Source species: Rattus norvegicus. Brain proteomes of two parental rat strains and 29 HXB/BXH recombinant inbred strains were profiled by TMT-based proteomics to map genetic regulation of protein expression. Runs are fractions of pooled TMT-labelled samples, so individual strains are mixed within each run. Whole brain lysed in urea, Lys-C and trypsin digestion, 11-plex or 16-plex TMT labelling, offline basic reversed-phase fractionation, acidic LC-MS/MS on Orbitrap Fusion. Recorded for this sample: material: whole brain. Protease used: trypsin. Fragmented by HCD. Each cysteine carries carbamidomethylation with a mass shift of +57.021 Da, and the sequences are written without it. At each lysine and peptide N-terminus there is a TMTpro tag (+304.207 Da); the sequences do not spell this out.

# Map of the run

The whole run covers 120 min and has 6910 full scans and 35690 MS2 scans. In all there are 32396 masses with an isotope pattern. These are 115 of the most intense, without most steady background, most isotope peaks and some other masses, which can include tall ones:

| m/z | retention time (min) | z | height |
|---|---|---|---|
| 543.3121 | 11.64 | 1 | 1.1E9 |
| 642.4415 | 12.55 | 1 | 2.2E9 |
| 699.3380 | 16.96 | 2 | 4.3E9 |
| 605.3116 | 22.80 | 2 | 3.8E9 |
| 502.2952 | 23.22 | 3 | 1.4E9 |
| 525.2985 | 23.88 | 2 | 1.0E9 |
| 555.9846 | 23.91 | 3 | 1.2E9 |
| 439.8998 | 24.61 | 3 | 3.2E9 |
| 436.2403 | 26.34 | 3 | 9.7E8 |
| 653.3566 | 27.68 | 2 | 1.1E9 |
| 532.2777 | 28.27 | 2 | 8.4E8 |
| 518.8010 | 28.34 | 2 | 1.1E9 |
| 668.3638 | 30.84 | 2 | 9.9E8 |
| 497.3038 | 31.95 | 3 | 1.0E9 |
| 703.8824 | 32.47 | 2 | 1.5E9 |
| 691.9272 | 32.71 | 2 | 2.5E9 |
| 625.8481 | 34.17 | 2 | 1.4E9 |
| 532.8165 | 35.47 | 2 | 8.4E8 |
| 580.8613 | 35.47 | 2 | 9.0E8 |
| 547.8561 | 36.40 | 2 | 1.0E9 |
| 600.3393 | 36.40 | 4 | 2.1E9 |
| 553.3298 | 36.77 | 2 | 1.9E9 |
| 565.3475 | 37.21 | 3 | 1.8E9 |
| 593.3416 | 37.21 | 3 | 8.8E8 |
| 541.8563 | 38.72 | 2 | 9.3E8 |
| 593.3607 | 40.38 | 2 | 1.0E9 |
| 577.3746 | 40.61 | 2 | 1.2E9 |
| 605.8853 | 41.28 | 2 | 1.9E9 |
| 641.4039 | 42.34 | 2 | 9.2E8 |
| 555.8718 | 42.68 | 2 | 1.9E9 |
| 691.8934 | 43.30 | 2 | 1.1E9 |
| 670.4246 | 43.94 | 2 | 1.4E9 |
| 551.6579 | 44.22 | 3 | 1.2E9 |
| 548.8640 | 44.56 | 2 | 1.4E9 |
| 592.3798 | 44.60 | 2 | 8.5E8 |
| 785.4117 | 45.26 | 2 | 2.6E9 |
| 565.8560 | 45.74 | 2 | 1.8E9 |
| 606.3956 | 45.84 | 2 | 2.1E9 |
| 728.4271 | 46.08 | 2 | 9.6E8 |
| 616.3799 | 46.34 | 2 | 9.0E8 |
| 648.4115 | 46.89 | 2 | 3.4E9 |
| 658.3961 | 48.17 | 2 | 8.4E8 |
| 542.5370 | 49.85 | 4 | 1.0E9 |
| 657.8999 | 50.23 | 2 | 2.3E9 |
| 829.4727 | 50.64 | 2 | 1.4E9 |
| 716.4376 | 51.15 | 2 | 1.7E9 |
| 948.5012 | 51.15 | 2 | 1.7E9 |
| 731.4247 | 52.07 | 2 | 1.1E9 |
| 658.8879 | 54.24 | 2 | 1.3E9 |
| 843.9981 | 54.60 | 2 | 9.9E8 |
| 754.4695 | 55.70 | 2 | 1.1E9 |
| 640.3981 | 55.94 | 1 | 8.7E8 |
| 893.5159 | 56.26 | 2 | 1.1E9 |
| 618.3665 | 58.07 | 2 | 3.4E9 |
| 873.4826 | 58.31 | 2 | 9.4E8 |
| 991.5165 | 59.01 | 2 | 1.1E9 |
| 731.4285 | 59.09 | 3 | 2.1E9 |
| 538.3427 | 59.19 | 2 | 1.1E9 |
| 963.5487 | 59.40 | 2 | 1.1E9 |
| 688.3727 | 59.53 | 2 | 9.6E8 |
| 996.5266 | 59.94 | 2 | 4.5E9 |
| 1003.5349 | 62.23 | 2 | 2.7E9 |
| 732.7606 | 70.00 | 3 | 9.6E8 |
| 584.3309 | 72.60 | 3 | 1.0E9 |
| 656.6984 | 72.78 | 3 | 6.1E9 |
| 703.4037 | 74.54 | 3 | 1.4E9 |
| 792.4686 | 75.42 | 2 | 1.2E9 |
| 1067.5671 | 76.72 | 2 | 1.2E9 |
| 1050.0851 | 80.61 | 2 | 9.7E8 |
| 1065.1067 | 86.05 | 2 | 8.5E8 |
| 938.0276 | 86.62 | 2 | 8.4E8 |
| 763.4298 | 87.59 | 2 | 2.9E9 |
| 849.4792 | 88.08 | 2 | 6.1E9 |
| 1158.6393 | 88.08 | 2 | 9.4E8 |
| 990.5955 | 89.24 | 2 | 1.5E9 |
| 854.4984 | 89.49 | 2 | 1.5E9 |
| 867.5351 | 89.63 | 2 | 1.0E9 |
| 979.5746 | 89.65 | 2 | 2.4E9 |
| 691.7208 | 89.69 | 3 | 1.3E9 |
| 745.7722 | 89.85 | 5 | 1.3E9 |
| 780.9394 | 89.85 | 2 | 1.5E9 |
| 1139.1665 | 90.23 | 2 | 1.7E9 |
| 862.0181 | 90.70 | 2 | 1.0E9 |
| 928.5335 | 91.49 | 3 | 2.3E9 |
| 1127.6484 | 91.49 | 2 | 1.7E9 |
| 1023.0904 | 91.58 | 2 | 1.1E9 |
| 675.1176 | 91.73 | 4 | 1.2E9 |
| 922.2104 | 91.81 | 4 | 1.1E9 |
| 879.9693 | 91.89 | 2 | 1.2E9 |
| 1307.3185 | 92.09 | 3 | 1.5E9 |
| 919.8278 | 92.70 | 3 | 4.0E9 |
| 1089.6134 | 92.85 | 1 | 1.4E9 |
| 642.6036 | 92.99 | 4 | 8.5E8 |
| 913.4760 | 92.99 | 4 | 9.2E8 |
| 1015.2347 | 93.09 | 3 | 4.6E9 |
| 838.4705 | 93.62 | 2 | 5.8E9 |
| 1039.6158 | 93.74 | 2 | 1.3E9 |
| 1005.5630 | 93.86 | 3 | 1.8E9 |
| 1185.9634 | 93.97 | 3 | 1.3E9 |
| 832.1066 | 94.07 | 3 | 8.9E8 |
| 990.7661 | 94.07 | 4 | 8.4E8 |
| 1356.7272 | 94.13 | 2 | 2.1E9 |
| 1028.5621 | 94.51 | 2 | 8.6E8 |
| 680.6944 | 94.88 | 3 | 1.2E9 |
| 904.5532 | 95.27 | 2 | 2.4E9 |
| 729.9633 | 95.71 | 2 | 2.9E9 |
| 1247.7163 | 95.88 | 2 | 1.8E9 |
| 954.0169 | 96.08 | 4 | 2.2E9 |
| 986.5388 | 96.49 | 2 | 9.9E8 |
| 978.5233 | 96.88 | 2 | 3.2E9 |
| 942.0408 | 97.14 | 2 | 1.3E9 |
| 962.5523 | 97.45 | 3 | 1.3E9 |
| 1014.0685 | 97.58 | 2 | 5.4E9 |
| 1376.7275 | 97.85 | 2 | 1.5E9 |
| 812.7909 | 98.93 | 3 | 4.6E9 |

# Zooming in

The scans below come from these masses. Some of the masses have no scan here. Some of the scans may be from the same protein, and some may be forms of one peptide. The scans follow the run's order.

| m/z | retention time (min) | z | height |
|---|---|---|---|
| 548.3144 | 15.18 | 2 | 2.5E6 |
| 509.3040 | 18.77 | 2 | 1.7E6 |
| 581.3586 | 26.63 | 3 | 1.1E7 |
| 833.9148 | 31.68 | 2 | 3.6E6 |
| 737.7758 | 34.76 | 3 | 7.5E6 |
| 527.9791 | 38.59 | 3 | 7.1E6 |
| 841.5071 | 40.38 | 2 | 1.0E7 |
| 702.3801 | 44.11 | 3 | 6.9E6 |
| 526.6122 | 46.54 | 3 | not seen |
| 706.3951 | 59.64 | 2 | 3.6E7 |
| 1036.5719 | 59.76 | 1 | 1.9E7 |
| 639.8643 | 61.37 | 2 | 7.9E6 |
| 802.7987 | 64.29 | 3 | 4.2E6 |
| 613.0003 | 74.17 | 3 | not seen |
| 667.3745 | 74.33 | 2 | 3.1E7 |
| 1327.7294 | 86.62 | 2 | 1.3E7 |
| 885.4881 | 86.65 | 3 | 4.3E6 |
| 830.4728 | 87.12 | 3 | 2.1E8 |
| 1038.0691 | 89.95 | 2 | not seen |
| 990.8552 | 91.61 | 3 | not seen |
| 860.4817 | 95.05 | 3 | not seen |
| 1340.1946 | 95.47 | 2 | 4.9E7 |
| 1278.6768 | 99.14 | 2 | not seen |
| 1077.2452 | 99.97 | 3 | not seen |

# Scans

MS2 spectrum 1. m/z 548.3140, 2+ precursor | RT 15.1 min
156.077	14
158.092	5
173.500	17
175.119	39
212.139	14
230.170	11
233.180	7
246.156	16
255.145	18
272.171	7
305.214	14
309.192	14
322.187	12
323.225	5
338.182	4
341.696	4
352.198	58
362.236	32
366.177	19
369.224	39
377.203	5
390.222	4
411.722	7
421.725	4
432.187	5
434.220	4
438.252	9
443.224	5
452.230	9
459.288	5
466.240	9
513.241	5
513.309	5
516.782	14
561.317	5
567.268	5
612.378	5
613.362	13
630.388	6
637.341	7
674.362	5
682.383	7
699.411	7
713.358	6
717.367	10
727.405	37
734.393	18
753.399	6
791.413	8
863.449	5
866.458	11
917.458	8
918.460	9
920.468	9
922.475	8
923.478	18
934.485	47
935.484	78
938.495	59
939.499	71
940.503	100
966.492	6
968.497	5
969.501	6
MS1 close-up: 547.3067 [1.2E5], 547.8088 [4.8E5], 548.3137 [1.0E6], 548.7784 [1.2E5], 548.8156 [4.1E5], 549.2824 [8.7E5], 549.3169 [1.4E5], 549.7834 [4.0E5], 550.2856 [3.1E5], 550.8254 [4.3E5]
Peptide: GPPGNPPR (0.99)
Source protein: Selenoprotein K (Selenok, P59798)
Identified fragments: 158.092 y1-NH3, 175.119 y1, 255.145 y2-NH3, 272.171 y2, 305.214 intact tag, 352.198 y3-NH3, 362.236 b1, 366.177 internal PPGN, 369.224 y3, 459.288 b2, 466.240 y4-NH3, 613.362 b4, 637.341 y6, 699.411 a5, 717.367 y7-NH3, 727.405 b5, 734.393 y7

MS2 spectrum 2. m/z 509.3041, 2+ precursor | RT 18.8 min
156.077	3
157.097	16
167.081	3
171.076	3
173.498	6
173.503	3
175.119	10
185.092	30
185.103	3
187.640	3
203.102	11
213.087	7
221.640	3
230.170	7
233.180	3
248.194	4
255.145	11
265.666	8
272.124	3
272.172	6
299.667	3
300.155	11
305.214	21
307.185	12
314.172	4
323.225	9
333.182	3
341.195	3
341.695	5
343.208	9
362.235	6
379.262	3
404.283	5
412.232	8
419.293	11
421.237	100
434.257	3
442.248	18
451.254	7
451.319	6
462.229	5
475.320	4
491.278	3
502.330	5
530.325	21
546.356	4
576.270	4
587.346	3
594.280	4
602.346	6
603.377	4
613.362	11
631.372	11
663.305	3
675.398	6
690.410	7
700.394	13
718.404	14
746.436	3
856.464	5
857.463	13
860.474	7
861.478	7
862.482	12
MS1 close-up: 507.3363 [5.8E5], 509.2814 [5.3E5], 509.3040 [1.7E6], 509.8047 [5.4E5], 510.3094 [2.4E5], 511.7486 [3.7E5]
Peptide: VAAEAPR (0.90)
Source protein: DENN domain-containing protein 11 (Dennd11, Q0PGW2)
Identified fragments: 175.119 y1, 255.145 y2-NH3, 272.172 y2, 305.214 intact tag, 343.208 y3, 404.283 b1, 475.320 b2, 546.356 b3, 675.398 b4, 746.436 b5

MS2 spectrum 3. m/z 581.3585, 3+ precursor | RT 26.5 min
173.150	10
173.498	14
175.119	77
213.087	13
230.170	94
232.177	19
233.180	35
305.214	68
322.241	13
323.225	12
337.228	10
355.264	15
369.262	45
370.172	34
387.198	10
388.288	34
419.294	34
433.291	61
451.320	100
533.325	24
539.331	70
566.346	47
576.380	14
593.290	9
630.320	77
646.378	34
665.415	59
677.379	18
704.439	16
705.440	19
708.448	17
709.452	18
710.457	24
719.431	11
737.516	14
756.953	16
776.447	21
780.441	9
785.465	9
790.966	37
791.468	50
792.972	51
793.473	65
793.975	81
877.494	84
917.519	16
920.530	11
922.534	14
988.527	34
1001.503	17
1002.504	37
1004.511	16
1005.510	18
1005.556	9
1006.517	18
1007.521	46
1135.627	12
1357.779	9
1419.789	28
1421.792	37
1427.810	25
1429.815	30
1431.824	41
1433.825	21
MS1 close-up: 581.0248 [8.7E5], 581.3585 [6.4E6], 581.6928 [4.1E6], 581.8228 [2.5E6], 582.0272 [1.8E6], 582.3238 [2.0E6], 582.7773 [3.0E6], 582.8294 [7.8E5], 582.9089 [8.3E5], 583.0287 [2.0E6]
Peptide: KQPDVDK (0.99)
Source protein: Dystonin (Dst, A0A8I5ZQD4)
Identified fragments: 305.214 intact tag, 369.262 b1^2, 433.291 b2^2, 451.320 y1, 539.331 b4^2, 566.346 y2, 646.378 b6^2, 665.415 y3, 737.516 b1, 780.441 y4, 877.494 y5, 988.527 y6-NH3, 1005.556 y6

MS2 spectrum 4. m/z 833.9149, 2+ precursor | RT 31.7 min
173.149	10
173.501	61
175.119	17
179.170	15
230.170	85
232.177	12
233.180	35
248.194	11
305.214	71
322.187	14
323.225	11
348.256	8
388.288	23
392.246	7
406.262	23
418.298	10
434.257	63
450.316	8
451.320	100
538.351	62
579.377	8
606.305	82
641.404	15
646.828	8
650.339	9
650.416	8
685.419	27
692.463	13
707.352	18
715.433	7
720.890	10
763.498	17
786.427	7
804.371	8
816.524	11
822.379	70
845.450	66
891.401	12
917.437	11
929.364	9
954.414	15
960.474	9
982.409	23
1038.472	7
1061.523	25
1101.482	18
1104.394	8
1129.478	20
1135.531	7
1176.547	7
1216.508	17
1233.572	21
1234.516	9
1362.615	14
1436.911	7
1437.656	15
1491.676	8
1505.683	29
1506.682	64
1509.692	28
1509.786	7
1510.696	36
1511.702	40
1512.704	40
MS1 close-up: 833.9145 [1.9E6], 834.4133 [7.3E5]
Peptide: EGDTDCFSK (0.99)
Source protein: Oligophrenin-1 (Ophn1, P0CAX5)
Identified fragments: 305.214 intact tag, 406.262 a1, 434.257 b1, 451.320 y1, 538.351 y2, 606.305 b3, 685.419 y3, 707.352 b4, 804.371 b5-H2O, 822.379 b5, 845.450 y4, 954.414 a6, 960.474 y5, 982.409 b6, 1061.523 y6, 1101.482 a7, 1129.478 b7, 1176.547 y7, 1216.508 b8, 1233.572 y8

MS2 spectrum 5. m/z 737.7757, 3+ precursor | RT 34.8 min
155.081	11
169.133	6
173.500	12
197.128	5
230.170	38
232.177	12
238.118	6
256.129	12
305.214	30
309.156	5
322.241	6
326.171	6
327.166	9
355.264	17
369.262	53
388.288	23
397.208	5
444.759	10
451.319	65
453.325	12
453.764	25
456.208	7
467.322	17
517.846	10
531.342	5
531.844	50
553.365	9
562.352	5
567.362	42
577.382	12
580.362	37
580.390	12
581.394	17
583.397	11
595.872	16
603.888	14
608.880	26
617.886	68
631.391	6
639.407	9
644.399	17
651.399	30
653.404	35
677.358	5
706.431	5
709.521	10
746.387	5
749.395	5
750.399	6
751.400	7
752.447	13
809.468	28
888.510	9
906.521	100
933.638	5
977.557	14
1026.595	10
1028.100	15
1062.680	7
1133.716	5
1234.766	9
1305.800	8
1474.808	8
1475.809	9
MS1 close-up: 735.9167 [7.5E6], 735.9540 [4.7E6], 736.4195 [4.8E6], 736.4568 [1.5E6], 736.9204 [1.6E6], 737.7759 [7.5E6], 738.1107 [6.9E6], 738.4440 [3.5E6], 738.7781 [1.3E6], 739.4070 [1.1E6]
Peptide: KPVEATAPGTAEK (0.99)
Source protein: Serpin H1 (Serpinh1, A6I6G9)
Identified fragments: 155.081 internal PG, 169.133 internal PV-CO, 197.128 internal PV, 238.118 internal PGT-H2O, 256.129 internal PGT, 305.214 intact tag, 326.171 internal PVE, 327.166 internal TAPG, 369.262 b1^2, 397.208 internal PVEA, 444.759 y6-H2O^2, 451.319 y1, 453.764 y6^2, 456.208 internal PGTAE, 467.322 b3^2, 531.844 b4^2, 562.352 y2-H2O, 567.362 b5^2, 580.362 y2, 608.880 b6-H2O^2, 617.886 b6^2, 644.399 b7-H2O^2, 651.399 y3, 653.404 b7^2, 709.521 a1, 752.447 y4, 809.468 y5, 888.510 y6-H2O, 906.521 y6, 933.638 b3, 977.557 y7, 1062.680 b4, 1133.716 b5, 1234.766 b6, 1305.800 b7, 1474.808 y12, 1475.809 y12 iso1

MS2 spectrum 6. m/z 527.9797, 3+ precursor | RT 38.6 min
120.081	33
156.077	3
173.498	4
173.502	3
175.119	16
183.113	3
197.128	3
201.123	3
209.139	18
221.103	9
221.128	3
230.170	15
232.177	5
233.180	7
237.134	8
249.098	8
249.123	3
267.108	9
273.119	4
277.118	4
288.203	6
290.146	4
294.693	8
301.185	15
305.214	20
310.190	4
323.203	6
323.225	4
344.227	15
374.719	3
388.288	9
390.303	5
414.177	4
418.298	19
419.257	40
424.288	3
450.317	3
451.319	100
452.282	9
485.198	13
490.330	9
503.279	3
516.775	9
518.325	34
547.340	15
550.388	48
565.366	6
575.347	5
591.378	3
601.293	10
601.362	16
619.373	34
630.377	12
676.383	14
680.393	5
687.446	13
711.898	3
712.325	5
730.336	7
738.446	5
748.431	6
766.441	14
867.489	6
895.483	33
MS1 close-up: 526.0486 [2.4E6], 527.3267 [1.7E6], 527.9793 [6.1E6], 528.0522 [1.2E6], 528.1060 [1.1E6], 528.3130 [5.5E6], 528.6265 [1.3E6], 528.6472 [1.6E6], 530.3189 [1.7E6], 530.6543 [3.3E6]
Peptide: NVTFEHVK (0.99)
Source protein: ATP-dependent zinc metalloprotease YME1L1 (Yme1l1, Q925S8)
Identified fragments: 120.081 F immonium, 183.113 internal VT-H2O, 201.123 internal VT, 209.139 internal HV-CO, 221.128 internal TF-CO, 237.134 internal HV, 249.098 internal EH-H2O, 249.123 internal TF, 267.108 internal EH, 277.118 internal FE, 305.214 intact tag, 344.227 y3^2, 414.177 internal FEH, 419.257 b1, 451.319 y1, 490.330 a2, 516.775 b6^2, 518.325 b2, 550.388 y2, 591.378 a3, 601.362 b3-H2O, 619.373 b3, 687.446 y3, 738.446 a4, 748.431 b4-H2O, 766.441 b4, 867.489 a5, 895.483 b5

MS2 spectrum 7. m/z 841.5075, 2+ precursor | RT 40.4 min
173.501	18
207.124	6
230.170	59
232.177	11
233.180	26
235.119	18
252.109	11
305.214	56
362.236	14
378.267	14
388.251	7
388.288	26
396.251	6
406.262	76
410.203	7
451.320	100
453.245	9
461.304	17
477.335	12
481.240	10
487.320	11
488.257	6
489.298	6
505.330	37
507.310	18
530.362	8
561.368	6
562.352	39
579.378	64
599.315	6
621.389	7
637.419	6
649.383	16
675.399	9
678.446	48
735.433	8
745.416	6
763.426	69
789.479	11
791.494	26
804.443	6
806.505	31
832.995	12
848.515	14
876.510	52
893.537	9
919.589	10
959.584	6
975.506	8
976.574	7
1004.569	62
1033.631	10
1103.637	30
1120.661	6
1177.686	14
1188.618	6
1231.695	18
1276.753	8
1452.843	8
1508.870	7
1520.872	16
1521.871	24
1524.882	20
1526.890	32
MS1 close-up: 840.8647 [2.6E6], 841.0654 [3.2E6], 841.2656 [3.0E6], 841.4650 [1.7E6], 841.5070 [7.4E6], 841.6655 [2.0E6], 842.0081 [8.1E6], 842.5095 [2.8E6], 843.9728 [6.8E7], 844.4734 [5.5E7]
Peptide: TVGSNIQVQK (0.99)
Source protein: Oligophrenin-1 (Ophn1, P0CAX5)
Identified fragments: 305.214 intact tag, 378.267 a1, 406.262 b1, 451.320 y1, 477.335 a2, 487.320 b2-H2O, 505.330 b2, 561.368 y2-H2O, 562.352 b3, 579.378 y2, 621.389 a4, 649.383 b4, 678.446 y3, 735.433 a5, 745.416 b5-H2O, 763.426 b5, 789.479 y4-NH3, 806.505 y4, 832.995 precursor-NH3^2, 848.515 a6, 876.510 b6, 919.589 y5, 976.574 a7, 1004.569 b7, 1033.631 y6, 1103.637 b8, 1120.661 y7, 1177.686 y8, 1231.695 b9, 1276.753 y9

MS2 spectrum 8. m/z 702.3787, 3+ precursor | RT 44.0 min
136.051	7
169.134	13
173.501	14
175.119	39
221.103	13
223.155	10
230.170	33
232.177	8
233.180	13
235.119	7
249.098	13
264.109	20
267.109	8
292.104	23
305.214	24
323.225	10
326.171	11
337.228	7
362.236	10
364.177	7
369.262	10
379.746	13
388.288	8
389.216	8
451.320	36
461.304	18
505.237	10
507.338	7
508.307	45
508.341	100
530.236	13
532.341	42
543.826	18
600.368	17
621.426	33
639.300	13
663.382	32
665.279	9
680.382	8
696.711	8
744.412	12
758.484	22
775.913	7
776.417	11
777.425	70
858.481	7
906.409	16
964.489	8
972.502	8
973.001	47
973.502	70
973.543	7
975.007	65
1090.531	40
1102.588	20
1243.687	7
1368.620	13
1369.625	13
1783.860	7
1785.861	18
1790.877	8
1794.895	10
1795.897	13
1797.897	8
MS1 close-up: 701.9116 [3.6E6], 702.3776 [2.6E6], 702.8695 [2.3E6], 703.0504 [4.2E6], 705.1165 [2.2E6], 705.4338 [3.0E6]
Peptide: KYDAICQINSER (0.99)
Source protein: Dystonin (Dst, A0A8I5ZQD4)
Identified fragments: 175.119 y1, 305.214 intact tag, 369.262 b1^2, 505.237 y4, 508.307 b3^2, 543.826 b4^2, 600.368 b5^2, 680.382 b6^2, 696.711 precursor-NH3^3, 744.412 b7^2, 906.409 y7, 1090.531 y9, 1368.620 y11, 1369.625 y11 iso1

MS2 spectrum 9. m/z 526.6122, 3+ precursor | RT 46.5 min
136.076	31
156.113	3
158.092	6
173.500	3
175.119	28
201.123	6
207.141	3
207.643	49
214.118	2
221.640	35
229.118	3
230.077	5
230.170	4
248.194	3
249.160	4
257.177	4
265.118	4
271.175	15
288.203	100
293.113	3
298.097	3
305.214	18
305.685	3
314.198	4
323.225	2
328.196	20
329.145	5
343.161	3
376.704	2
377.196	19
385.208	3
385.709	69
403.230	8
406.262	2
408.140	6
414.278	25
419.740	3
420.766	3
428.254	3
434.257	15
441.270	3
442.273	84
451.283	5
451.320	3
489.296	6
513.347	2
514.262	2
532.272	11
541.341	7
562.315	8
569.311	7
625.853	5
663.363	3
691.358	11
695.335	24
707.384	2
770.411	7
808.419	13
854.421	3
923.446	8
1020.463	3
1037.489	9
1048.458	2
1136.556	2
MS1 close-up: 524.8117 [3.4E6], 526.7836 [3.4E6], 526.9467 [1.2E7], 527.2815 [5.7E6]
Peptide: HVNDLYEDLR (0.99)
Source protein: Dystonin (Dst, A0A8I5ZQD4)
Identified fragments: 136.076 Y immonium, 158.092 y1-NH3, 175.119 y1, 201.123 internal DL-CO, 214.118 internal VN, 221.640 b1^2, 229.118 internal DL, 230.077 internal ND, 265.118 internal YE-CO, 271.175 b2^2, 288.203 y2, 293.113 internal YE, 305.214 intact tag, 328.196 b3^2, 329.145 internal VND, 343.161 internal NDL, 376.704 b4-H2O^2, 377.196 b4-NH3^2, 385.709 b4^2, 403.230 y3, 408.140 internal YED, 414.278 a1, 442.273 b1, 513.347 a2, 514.262 y4-H2O, 532.272 y4, 541.341 b2, 695.335 y5, 770.411 b4, 808.419 y6, 923.446 y7, 1020.463 y8-NH3, 1037.489 y8, 1136.556 y9

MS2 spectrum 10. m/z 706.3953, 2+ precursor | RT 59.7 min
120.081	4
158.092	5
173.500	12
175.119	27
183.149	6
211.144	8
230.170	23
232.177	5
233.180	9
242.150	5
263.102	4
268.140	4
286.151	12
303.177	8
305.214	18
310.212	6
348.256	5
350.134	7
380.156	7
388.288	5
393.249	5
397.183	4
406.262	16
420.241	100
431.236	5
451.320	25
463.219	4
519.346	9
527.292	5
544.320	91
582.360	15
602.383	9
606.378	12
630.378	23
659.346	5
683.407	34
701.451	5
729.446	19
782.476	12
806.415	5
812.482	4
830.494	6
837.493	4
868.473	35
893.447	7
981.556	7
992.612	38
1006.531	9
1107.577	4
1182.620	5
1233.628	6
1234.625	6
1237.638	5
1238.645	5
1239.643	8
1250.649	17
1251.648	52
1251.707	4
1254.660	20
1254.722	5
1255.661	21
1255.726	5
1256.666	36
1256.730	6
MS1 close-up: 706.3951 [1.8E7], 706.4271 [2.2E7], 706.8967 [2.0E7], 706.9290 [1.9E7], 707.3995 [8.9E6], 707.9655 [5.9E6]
Peptide: TLSFDLQQR (0.99)
Source protein: N-terminal EF-hand calcium-binding protein 2 (Necab2, F1LQY6)
Identified fragments: 120.081 F immonium, 158.092 y1-NH3, 175.119 y1, 286.151 y2-NH3, 303.177 y2, 305.214 intact tag, 350.134 internal SFD, 406.262 b1, 431.236 y3, 463.219 internal LSFD, 519.346 b2, 527.292 y4-NH3, 544.320 y4, 606.378 b3, 659.346 y5, 806.415 y6, 868.473 b5, 893.447 y7, 981.556 b6, 1006.531 y8

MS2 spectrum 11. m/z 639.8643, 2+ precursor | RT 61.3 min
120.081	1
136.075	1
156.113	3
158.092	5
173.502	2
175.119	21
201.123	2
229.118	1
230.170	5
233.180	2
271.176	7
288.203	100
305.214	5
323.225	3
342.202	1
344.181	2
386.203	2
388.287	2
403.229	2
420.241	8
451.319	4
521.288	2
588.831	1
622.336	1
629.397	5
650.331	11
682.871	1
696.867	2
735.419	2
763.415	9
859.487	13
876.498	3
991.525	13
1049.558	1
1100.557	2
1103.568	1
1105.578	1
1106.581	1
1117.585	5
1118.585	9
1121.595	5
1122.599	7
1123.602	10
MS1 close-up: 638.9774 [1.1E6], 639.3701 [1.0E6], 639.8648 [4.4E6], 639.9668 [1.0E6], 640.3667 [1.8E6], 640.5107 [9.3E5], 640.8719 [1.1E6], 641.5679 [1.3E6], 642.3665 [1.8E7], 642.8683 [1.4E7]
Peptide: DTELLDLR (0.99)
Source protein: Neuron navigator 1 (Nav1, D4A5I4)
Identified fragments: 158.092 y1-NH3, 175.119 y1, 201.123 internal LD-CO, 229.118 internal LD, 271.176 y2-NH3, 288.203 y2, 305.214 intact tag, 342.202 internal LLD, 344.181 internal TEL, 386.203 y3-NH3, 403.229 y3, 420.241 b1, 521.288 b2, 622.336 a3, 629.397 y5, 650.331 b3, 735.419 a4, 763.415 b4, 859.487 y7, 876.498 b5, 991.525 b6

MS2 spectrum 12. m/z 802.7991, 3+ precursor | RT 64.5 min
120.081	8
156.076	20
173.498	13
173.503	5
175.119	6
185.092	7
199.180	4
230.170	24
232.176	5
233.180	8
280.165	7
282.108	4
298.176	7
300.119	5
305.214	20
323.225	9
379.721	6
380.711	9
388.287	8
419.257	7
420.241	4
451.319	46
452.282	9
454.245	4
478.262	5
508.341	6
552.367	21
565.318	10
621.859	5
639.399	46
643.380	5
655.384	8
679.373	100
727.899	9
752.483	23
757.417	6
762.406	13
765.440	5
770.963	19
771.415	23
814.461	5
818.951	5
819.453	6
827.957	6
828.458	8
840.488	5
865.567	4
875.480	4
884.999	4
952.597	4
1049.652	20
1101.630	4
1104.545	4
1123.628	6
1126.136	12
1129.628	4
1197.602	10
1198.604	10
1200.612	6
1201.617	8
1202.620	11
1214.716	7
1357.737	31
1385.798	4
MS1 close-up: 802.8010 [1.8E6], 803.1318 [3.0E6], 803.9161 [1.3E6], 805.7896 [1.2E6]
Peptide: GGPRPVSSSIDPSLLSTK (0.99)
Source protein: Neuron navigator 1 (Nav1, D4A5I4)
Identified fragments: 185.092 internal PS, 280.165 internal PSL-H2O, 282.108 internal DPS-H2O, 298.176 internal PSL, 300.119 internal DPS, 305.214 intact tag, 419.257 b2, 451.319 y1, 552.367 y2, 565.318 b9^2, 621.859 b10^2, 639.399 y3, 655.384 b4-NH3, 679.373 b11^2, 727.899 b12^2, 752.483 y4, 762.406 b13-H2O^2, 771.415 b13^2, 818.951 b14-H2O^2, 819.453 b14-H2O^2 iso1, 827.957 b14^2, 828.458 b14^2 iso1, 865.567 y5, 952.597 y6, 1049.652 y7, 1101.630 a9, 1129.628 b9, 1357.737 b11

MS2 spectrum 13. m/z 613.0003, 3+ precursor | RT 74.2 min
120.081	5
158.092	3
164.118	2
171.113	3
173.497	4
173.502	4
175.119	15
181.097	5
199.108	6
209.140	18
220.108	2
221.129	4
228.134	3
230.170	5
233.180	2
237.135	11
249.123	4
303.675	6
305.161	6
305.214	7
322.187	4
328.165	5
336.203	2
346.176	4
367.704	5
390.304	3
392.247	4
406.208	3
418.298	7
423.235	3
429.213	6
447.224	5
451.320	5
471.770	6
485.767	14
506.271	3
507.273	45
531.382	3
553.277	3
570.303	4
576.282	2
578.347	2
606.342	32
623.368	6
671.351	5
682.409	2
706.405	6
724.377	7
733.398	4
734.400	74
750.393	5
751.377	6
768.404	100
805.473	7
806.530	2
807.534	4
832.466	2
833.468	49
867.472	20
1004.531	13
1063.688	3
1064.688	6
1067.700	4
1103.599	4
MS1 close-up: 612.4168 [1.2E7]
Peptide: SDVQVHVPTFTFR (0.99)
Source protein: Interferon-inducible double-stranded RNA-dependent protein kinase activator A (Prkra, Q4V8C7)
Identified fragments: 120.081 F immonium, 158.092 y1-NH3, 171.113 internal PT-CO, 175.119 y1, 181.097 internal PT-H2O, 199.108 internal PT, 209.140 internal VH-CO, 221.129 internal TF-CO, 228.134 internal VQ, 237.135 internal VH, 249.123 internal TF, 305.161 y2-NH3, 305.214 intact tag, 322.187 y2, 328.165 internal PTF-H2O, 336.203 internal VHV, 346.176 internal PTF, 392.247 b1, 406.208 y3-NH3, 423.235 y3, 447.224 internal PTFT, 485.767 b6^2, 507.273 b2, 553.277 y4-NH3, 570.303 y4, 578.347 a3, 606.342 b3, 671.351 y5, 706.405 a4, 734.400 b4, 750.393 y6-H2O, 751.377 y6-NH3, 768.404 y6, 805.473 a5, 833.468 b5, 867.472 y7, 1004.531 y8, 1103.599 y9

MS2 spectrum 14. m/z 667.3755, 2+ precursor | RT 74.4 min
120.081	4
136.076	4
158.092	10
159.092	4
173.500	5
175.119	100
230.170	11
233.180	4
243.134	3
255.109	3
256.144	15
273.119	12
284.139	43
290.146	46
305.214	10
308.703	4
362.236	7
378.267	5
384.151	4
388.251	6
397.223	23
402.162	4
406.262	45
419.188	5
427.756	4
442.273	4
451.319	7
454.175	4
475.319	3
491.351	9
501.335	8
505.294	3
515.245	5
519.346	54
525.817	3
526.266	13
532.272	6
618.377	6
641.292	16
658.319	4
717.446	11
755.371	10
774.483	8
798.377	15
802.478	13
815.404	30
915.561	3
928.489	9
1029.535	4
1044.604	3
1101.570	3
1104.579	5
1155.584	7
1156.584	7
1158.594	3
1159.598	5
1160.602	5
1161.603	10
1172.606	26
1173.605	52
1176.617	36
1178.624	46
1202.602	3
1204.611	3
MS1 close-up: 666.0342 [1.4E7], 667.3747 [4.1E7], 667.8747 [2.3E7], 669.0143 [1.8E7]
Peptide: TIPWLEDR (0.99)
Source protein: Alpha-actinin-4 (Actn4, Q9QXQ0)
Identified fragments: 158.092 y1-NH3, 159.092 W immonium, 175.119 y1, 243.134 internal LE, 256.144 internal PW-CO, 273.119 y2-NH3, 284.139 internal PW, 290.146 y2, 305.214 intact tag, 378.267 a1, 397.223 internal IPW, 402.162 y3-NH3, 406.262 b1, 419.188 y3, 491.351 a2, 501.335 b2-H2O, 515.245 y4-NH3, 519.346 b2, 526.266 internal PWLE, 532.272 y4, 641.292 internal PWLED, 774.483 a4, 798.377 y6-NH3, 802.478 b4, 815.404 y6, 915.561 b5, 928.489 y7, 1044.604 b6

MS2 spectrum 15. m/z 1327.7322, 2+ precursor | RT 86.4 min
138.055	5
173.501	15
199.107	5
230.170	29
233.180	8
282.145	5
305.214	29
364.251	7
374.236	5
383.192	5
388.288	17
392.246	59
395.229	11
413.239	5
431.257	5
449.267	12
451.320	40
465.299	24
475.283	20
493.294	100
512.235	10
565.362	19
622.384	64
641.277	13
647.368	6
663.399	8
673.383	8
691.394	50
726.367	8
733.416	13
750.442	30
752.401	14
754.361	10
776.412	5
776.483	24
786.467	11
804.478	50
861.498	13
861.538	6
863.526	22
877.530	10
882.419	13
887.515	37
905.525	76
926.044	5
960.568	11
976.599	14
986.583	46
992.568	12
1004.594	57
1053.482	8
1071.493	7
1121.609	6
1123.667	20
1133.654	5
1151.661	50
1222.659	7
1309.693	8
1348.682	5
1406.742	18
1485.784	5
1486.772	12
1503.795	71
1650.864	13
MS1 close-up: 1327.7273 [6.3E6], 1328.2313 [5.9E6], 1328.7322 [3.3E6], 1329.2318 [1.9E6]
Peptide: STPTLTVFPPSTEELQGNK (0.99)
Source protein: Ig lambda-2 chain C region (P20767)
Identified fragments: 199.107 internal TP, 282.145 internal PPS, 305.214 intact tag, 364.251 a1, 383.192 internal PPST, 392.246 b1, 413.239 internal TPTL, 451.320 y1, 465.299 a2, 475.283 b2-H2O, 493.294 b2, 512.235 internal PPSTE, 565.362 y2, 622.384 y3, 641.277 internal PPSTEE, 663.399 a4, 673.383 b4-H2O, 691.394 b4, 733.416 y4-NH3, 750.442 y4, 752.401 y11^2, 776.483 a5, 786.467 b5-H2O, 804.478 b5, 863.526 y5, 877.530 a6, 887.515 b6-H2O, 905.525 b6, 976.599 a7, 986.583 b7-H2O, 992.568 y6, 1004.594 b7, 1121.609 y7, 1123.667 a8, 1133.654 b8-H2O, 1151.661 b8, 1222.659 y8, 1309.693 y9, 1406.742 y10, 1485.784 y11-H2O, 1486.772 y11-NH3, 1503.795 y11, 1650.864 y12

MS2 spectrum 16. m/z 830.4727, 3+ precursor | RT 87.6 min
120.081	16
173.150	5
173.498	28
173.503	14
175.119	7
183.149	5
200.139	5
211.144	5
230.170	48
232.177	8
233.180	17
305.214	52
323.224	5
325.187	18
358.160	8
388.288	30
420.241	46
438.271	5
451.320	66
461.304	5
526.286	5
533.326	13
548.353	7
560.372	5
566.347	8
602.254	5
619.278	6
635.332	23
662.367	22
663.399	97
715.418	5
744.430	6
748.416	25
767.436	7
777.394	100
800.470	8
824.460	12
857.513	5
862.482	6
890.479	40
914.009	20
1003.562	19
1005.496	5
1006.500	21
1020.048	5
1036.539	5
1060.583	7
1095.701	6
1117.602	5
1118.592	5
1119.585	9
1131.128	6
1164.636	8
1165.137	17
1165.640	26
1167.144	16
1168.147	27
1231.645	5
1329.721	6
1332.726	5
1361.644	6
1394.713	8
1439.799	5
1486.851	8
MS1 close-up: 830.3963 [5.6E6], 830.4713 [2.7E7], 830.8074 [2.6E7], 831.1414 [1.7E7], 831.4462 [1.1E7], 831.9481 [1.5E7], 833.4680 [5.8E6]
Peptide: DLEDILGGGGYKPDK (0.99)
Source protein: CD99 antigen-like protein 2 (Cd99l2, Q8R1R5)
Identified fragments: 305.214 intact tag, 358.160 internal LED, 420.241 b1, 451.320 y1, 533.326 b2, 548.353 y4^2, 566.347 y2, 662.367 b3, 663.399 y3, 715.418 y8^2, 777.394 b4, 800.470 y10^2, 862.482 a5, 890.479 b5, 914.009 b12^2, 1003.562 b6, 1020.048 b14^2, 1060.583 b7, 1095.701 y4, 1117.602 b8, 1231.645 b10, 1394.713 b11, 1486.851 y9

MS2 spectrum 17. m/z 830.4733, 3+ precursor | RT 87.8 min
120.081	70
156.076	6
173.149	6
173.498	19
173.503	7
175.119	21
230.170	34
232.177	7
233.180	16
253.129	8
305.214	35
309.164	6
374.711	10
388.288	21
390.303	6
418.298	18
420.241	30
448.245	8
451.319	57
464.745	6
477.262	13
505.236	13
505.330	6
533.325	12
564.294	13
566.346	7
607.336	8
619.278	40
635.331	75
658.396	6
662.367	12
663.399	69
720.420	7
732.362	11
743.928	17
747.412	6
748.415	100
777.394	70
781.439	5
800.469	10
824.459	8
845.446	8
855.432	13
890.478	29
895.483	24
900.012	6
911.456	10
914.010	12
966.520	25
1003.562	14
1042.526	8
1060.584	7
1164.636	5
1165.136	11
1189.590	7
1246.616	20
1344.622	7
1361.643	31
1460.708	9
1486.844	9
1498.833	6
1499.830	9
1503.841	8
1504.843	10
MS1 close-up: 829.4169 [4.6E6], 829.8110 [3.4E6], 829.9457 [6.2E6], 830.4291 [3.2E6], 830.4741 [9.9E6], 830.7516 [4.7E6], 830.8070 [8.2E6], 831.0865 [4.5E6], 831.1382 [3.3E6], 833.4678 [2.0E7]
Same precursor as scan 16 and at about the same time. Recurring here: that scan's b6, b7, b12^2, y1, y2, y3, y9 and y10^2.
Peptide: DLEDILGGGGYKPDK (0.99)
Source protein: CD99 antigen-like protein 2 (Cd99l2, Q8R1R5)
Identified fragments: 305.214 intact tag, 420.241 b1, 451.319 y1, 505.330 a2, 533.325 b2, 566.346 y2, 658.396 y6^2, 662.367 b3, 663.399 y3, 743.928 y9^2, 777.394 b4, 800.469 y10^2, 890.478 b5, 914.010 b12^2, 1003.562 b6, 1060.584 b7, 1486.844 y9

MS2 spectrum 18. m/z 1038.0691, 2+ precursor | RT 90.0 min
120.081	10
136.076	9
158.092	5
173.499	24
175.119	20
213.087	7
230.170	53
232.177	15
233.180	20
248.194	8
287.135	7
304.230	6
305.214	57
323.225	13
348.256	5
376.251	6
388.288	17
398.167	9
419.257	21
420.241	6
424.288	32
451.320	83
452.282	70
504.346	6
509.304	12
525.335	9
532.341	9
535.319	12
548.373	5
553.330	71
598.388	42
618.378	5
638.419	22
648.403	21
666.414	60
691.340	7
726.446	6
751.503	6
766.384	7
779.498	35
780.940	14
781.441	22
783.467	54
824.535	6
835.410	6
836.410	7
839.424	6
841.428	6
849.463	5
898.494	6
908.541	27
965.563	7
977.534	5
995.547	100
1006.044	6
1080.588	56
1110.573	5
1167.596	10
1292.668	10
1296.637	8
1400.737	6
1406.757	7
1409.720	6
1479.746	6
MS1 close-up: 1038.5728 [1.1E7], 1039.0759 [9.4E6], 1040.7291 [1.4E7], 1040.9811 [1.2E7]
Peptide: FTILEGDPDGQFK (0.99)
Source protein: Cadherin-15 (Cdh15, Q75NI5)
Identified fragments: 120.081 F immonium, 213.087 internal DP, 305.214 intact tag, 398.167 internal PDGQ, 424.288 a1, 451.320 y1, 452.282 b1, 525.335 a2, 535.319 b2-H2O, 553.330 b2, 598.388 y2, 638.419 a3, 648.403 b3-H2O, 666.414 b3, 726.446 y3, 751.503 a4, 779.498 b4, 783.467 y4, 898.494 y5, 908.541 b5, 965.563 b6, 977.534 y6-H2O, 995.547 y6, 1080.588 b7, 1110.573 y7, 1167.596 y8, 1292.668 b9, 1296.637 y9, 1409.720 y10

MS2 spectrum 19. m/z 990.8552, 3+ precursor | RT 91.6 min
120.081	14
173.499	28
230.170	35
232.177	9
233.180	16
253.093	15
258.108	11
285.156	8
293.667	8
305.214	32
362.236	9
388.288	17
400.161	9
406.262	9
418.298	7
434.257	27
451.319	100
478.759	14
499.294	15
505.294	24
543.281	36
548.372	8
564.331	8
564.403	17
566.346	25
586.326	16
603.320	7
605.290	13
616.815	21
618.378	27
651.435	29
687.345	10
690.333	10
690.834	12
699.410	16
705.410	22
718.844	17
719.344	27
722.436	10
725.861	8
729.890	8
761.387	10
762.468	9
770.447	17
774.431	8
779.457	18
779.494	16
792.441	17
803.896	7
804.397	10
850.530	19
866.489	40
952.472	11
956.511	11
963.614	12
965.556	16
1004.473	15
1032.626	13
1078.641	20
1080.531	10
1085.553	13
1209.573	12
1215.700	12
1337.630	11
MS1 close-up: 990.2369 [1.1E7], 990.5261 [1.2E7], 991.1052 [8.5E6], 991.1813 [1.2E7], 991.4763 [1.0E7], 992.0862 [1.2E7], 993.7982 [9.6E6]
Peptide: EALSSCQEQLSAFHDLAQSLK (0.99)
Source protein: Dystonin (Dst, A0A8I5ZQD4)
Identified fragments: 120.081 F immonium, 253.093 internal HD, 258.108 internal QE, 305.214 intact tag, 400.161 internal FHD, 406.262 a1, 434.257 b1, 451.319 y1, 505.294 b2, 564.403 y2, 618.378 b3, 651.435 y3, 705.410 b4, 762.468 y4-NH3, 774.431 b5-H2O, 779.494 y4, 792.441 b5, 850.530 y5, 952.472 b6, 963.614 y6, 1004.473 b15^2, 1078.641 y7, 1080.531 b7, 1209.573 b8, 1215.700 y8, 1337.630 b9

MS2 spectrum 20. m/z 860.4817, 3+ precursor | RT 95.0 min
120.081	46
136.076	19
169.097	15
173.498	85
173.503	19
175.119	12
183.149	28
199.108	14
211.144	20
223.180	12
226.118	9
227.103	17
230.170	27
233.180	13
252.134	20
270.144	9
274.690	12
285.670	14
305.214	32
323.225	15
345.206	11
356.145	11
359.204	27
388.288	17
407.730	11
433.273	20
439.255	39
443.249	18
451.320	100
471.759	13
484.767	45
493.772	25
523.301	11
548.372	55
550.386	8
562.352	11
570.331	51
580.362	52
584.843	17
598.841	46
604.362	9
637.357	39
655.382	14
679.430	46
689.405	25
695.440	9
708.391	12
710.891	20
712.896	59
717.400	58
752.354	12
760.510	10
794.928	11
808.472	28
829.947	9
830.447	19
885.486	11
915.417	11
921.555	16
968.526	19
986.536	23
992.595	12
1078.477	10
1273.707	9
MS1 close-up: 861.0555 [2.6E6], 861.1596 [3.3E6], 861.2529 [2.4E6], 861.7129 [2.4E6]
Peptide: QHFPATPLLDYALEVEK (0.99)
Source protein: ATP-citrate synthase (Acly, P16638)
Identified fragments: 120.081 F immonium, 136.076 Y immonium, 169.097 internal PA, 183.149 internal PL-CO, 199.108 internal TP, 211.144 internal PL, 252.134 internal PAT-H2O, 270.144 internal PAT, 285.670 b2^2, 305.214 intact tag, 359.204 b3^2, 407.730 b4^2, 433.273 b1, 439.255 internal PLLD, 443.249 b5^2, 451.320 y1, 484.767 b6-H2O^2, 493.772 b6^2, 562.352 y2-H2O, 570.331 b2, 580.362 y2, 598.841 b8^2, 655.382 b9^2, 679.430 y3, 689.405 a3, 712.896 b10^2, 717.400 b3, 808.472 y4, 829.947 b12^2, 885.486 b5, 921.555 y5, 968.526 b6-H2O, 986.536 b6, 992.595 y6

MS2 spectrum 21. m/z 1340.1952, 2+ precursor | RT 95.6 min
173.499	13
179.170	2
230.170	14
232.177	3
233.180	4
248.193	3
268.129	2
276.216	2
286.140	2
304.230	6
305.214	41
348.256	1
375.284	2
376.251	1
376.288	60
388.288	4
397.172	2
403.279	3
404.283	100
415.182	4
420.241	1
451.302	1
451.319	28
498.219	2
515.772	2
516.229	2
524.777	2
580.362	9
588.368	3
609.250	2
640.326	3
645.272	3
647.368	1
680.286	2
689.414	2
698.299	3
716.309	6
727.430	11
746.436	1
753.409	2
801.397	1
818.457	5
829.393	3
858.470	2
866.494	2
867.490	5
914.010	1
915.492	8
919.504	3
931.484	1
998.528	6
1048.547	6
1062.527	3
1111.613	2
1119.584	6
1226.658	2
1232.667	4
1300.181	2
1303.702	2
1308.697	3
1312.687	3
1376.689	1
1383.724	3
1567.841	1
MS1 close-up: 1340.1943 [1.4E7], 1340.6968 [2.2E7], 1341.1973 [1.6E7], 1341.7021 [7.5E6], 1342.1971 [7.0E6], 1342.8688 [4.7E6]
Peptide: VPSTETEALASNLM[Oxidation]GMFEK (0.98)
Source protein: Rab GDP dissociation inhibitor alpha (Gdi1, P50398)
Identified fragments: 268.129 internal PST-H2O, 286.140 internal PST, 305.214 intact tag, 376.288 a1, 404.283 b1, 415.182 internal PSTE, 451.319 y1, 516.229 internal PSTET, 580.362 y2, 588.368 b3, 645.272 internal PSTETE, 689.414 b4, 727.430 y3, 818.457 b5, 858.470 y4, 915.492 y5, 919.504 b6, 998.528 y6-CH4SO, 1048.547 b7, 1062.527 y6, 1111.613 y7-CH4SO, 1119.584 b8, 1232.667 b9, 1303.702 b10, 1312.687 y9-CH4SO, 1376.689 y9, 1383.724 y10-CH4SO, 1567.841 y12-CH4SO

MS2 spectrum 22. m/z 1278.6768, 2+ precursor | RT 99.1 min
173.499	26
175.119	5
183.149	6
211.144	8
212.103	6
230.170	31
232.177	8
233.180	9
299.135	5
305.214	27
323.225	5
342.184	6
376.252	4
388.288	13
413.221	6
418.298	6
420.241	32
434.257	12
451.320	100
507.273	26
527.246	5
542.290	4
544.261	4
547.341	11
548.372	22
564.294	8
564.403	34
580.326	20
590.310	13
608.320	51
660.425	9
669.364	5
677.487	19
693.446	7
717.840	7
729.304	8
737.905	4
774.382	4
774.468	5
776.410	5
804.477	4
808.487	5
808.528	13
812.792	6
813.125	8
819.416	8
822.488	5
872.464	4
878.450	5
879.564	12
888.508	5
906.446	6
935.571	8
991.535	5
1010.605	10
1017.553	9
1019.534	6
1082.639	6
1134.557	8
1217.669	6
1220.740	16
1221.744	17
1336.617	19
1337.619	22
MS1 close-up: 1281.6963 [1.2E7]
Peptide: DSTPNSLDSDPLMAMLLK (0.99)
Source protein: Neuron navigator 1 (Nav1, D4A5I4)
Identified fragments: 183.149 internal PL-CO, 211.144 internal PL, 212.103 internal PN, 299.135 internal PNS, 305.214 intact tag, 342.184 internal PLM, 413.221 internal PLMA, 420.241 b1, 451.320 y1, 507.273 b2, 527.246 internal PNSLD, 544.261 internal PLMAM, 564.403 y2, 580.326 a3, 590.310 b3-H2O, 608.320 b3, 677.487 y3, 808.528 y4, 819.416 b5, 878.450 a6, 879.564 y5, 906.446 b6, 991.535 a7, 1010.605 y6, 1019.534 b7, 1134.557 b8, 1220.740 y8, 1221.744 y8 iso1, 1336.617 b10, 1337.619 b10 iso1

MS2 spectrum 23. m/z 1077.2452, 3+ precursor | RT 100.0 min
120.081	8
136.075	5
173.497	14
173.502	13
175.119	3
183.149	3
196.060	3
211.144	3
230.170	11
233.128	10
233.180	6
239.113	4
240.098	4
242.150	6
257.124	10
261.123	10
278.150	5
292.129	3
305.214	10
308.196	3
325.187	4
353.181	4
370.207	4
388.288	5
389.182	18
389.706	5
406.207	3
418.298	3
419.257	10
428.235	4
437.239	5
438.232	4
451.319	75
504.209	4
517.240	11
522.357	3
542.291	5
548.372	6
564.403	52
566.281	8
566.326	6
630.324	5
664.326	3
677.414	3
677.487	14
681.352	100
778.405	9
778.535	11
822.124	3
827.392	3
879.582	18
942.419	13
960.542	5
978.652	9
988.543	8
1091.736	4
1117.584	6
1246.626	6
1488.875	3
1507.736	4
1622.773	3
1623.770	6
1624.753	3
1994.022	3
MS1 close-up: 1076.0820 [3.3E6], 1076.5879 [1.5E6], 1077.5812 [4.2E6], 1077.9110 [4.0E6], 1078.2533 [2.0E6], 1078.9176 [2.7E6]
Peptide: NFDPPIEEFNDPYQQLVTTLIK (0.99)
Source protein: Prenylcysteine oxidase 1 (Pcyox1, Q99ML5)
Identified fragments: 120.081 F immonium, 136.075 Y immonium, 183.149 internal PI-CO, 211.144 internal PI, 233.128 internal PY-CO, 242.150 internal QL, 257.124 internal QQ, 261.123 internal PY, 292.129 internal YQ, 305.214 intact tag, 308.196 internal PPI, 370.207 internal QQL, 389.182 internal PYQ, 419.257 b1, 437.239 internal PPIE, 451.319 y1, 504.209 internal DPYQ, 517.240 internal PYQQ, 564.403 y2, 566.281 internal PPIEE, 566.326 b2, 630.324 internal PYQQL, 664.326 b3-NH3, 677.487 y3, 681.352 b3, 778.405 b4, 778.535 y4, 879.582 y5, 960.542 a6, 978.652 y6, 988.543 b6, 1091.736 y7, 1117.584 b7, 1246.626 b8, 1507.736 b10, 1622.773 b11, 1623.770 b11 iso1

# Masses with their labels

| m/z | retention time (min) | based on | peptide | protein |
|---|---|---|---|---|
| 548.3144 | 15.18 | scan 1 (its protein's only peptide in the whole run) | GPPGNPPR | Selenok (rests on one peptide) |
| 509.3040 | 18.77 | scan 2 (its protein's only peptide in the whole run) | VAAEAPR | Dennd11 (rests on one peptide) |
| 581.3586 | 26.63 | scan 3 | KQPDVDK | Dst |
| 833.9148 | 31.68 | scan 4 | EGDTDCFSK | Ophn1 |
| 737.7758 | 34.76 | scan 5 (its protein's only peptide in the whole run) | KPVEATAPGTAEK | Serpinh1 (rests on one peptide) |
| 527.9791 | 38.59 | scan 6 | NVTFEHVK | Yme1l1 |
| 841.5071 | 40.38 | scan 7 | TVGSNIQVQK | Ophn1 |
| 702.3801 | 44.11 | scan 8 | KYDAICQINSER | Dst |
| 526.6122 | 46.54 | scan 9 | HVNDLYEDLR | Dst |
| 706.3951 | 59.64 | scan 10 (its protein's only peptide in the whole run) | TLSFDLQQR | Necab2 (rests on one peptide) |
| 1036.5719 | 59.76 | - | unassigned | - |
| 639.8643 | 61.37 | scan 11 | DTELLDLR | Nav1 |
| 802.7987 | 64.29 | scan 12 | GGPRPVSSSIDPSLLSTK | Nav1 |
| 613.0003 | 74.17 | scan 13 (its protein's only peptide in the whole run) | SDVQVHVPTFTFR | Prkra (rests on one peptide) |
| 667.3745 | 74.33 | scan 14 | TIPWLEDR | Actn4 |
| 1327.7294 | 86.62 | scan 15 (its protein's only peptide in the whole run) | STPTLTVFPPSTEELQGNK | Ig lambda-2 chain C region (P20767) (rests on one peptide) |
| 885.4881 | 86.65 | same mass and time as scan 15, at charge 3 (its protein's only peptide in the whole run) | STPTLTVFPPSTEELQGNK | Ig lambda-2 chain C region (P20767) (rests on one peptide) |
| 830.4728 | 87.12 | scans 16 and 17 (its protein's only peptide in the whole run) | DLEDILGGGGYKPDK | Cd99l2 (rests on one peptide) |
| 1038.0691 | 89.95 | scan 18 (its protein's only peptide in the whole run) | FTILEGDPDGQFK | Cdh15 (rests on one peptide) |
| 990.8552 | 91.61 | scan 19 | EALSSCQEQLSAFHDLAQSLK | Dst |
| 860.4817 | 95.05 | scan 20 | QHFPATPLLDYALEVEK | Acly |
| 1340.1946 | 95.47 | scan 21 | VPSTETEALASNLM[Oxidation]GMFEK | Gdi1 |
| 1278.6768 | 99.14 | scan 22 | DSTPNSLDSDPLMAMLLK | Nav1 |
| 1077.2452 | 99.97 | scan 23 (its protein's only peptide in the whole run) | NFDPPIEEFNDPYQQLVTTLIK | Pcyox1 (rests on one peptide) |

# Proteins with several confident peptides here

- Scans 3, 8, 9 and 19: 4 peptides of Dystonin (Dst, A0A8I5ZQD4). These scans cover residues 233-242, 4458-4478, 6010-6021 and 7179-7185 of its 7701 residues.
- Scans 4 and 7: 2 peptides of Oligophrenin-1 (Ophn1, P0CAX5). These scans cover residues 410-419 and 719-727 of its 802 residues.
- Scans 11, 12 and 22: 3 peptides of Neuron navigator 1 (Nav1, D4A5I4). These scans cover residues 968-985, 1411-1418 and 2110-2127 of its 2152 residues.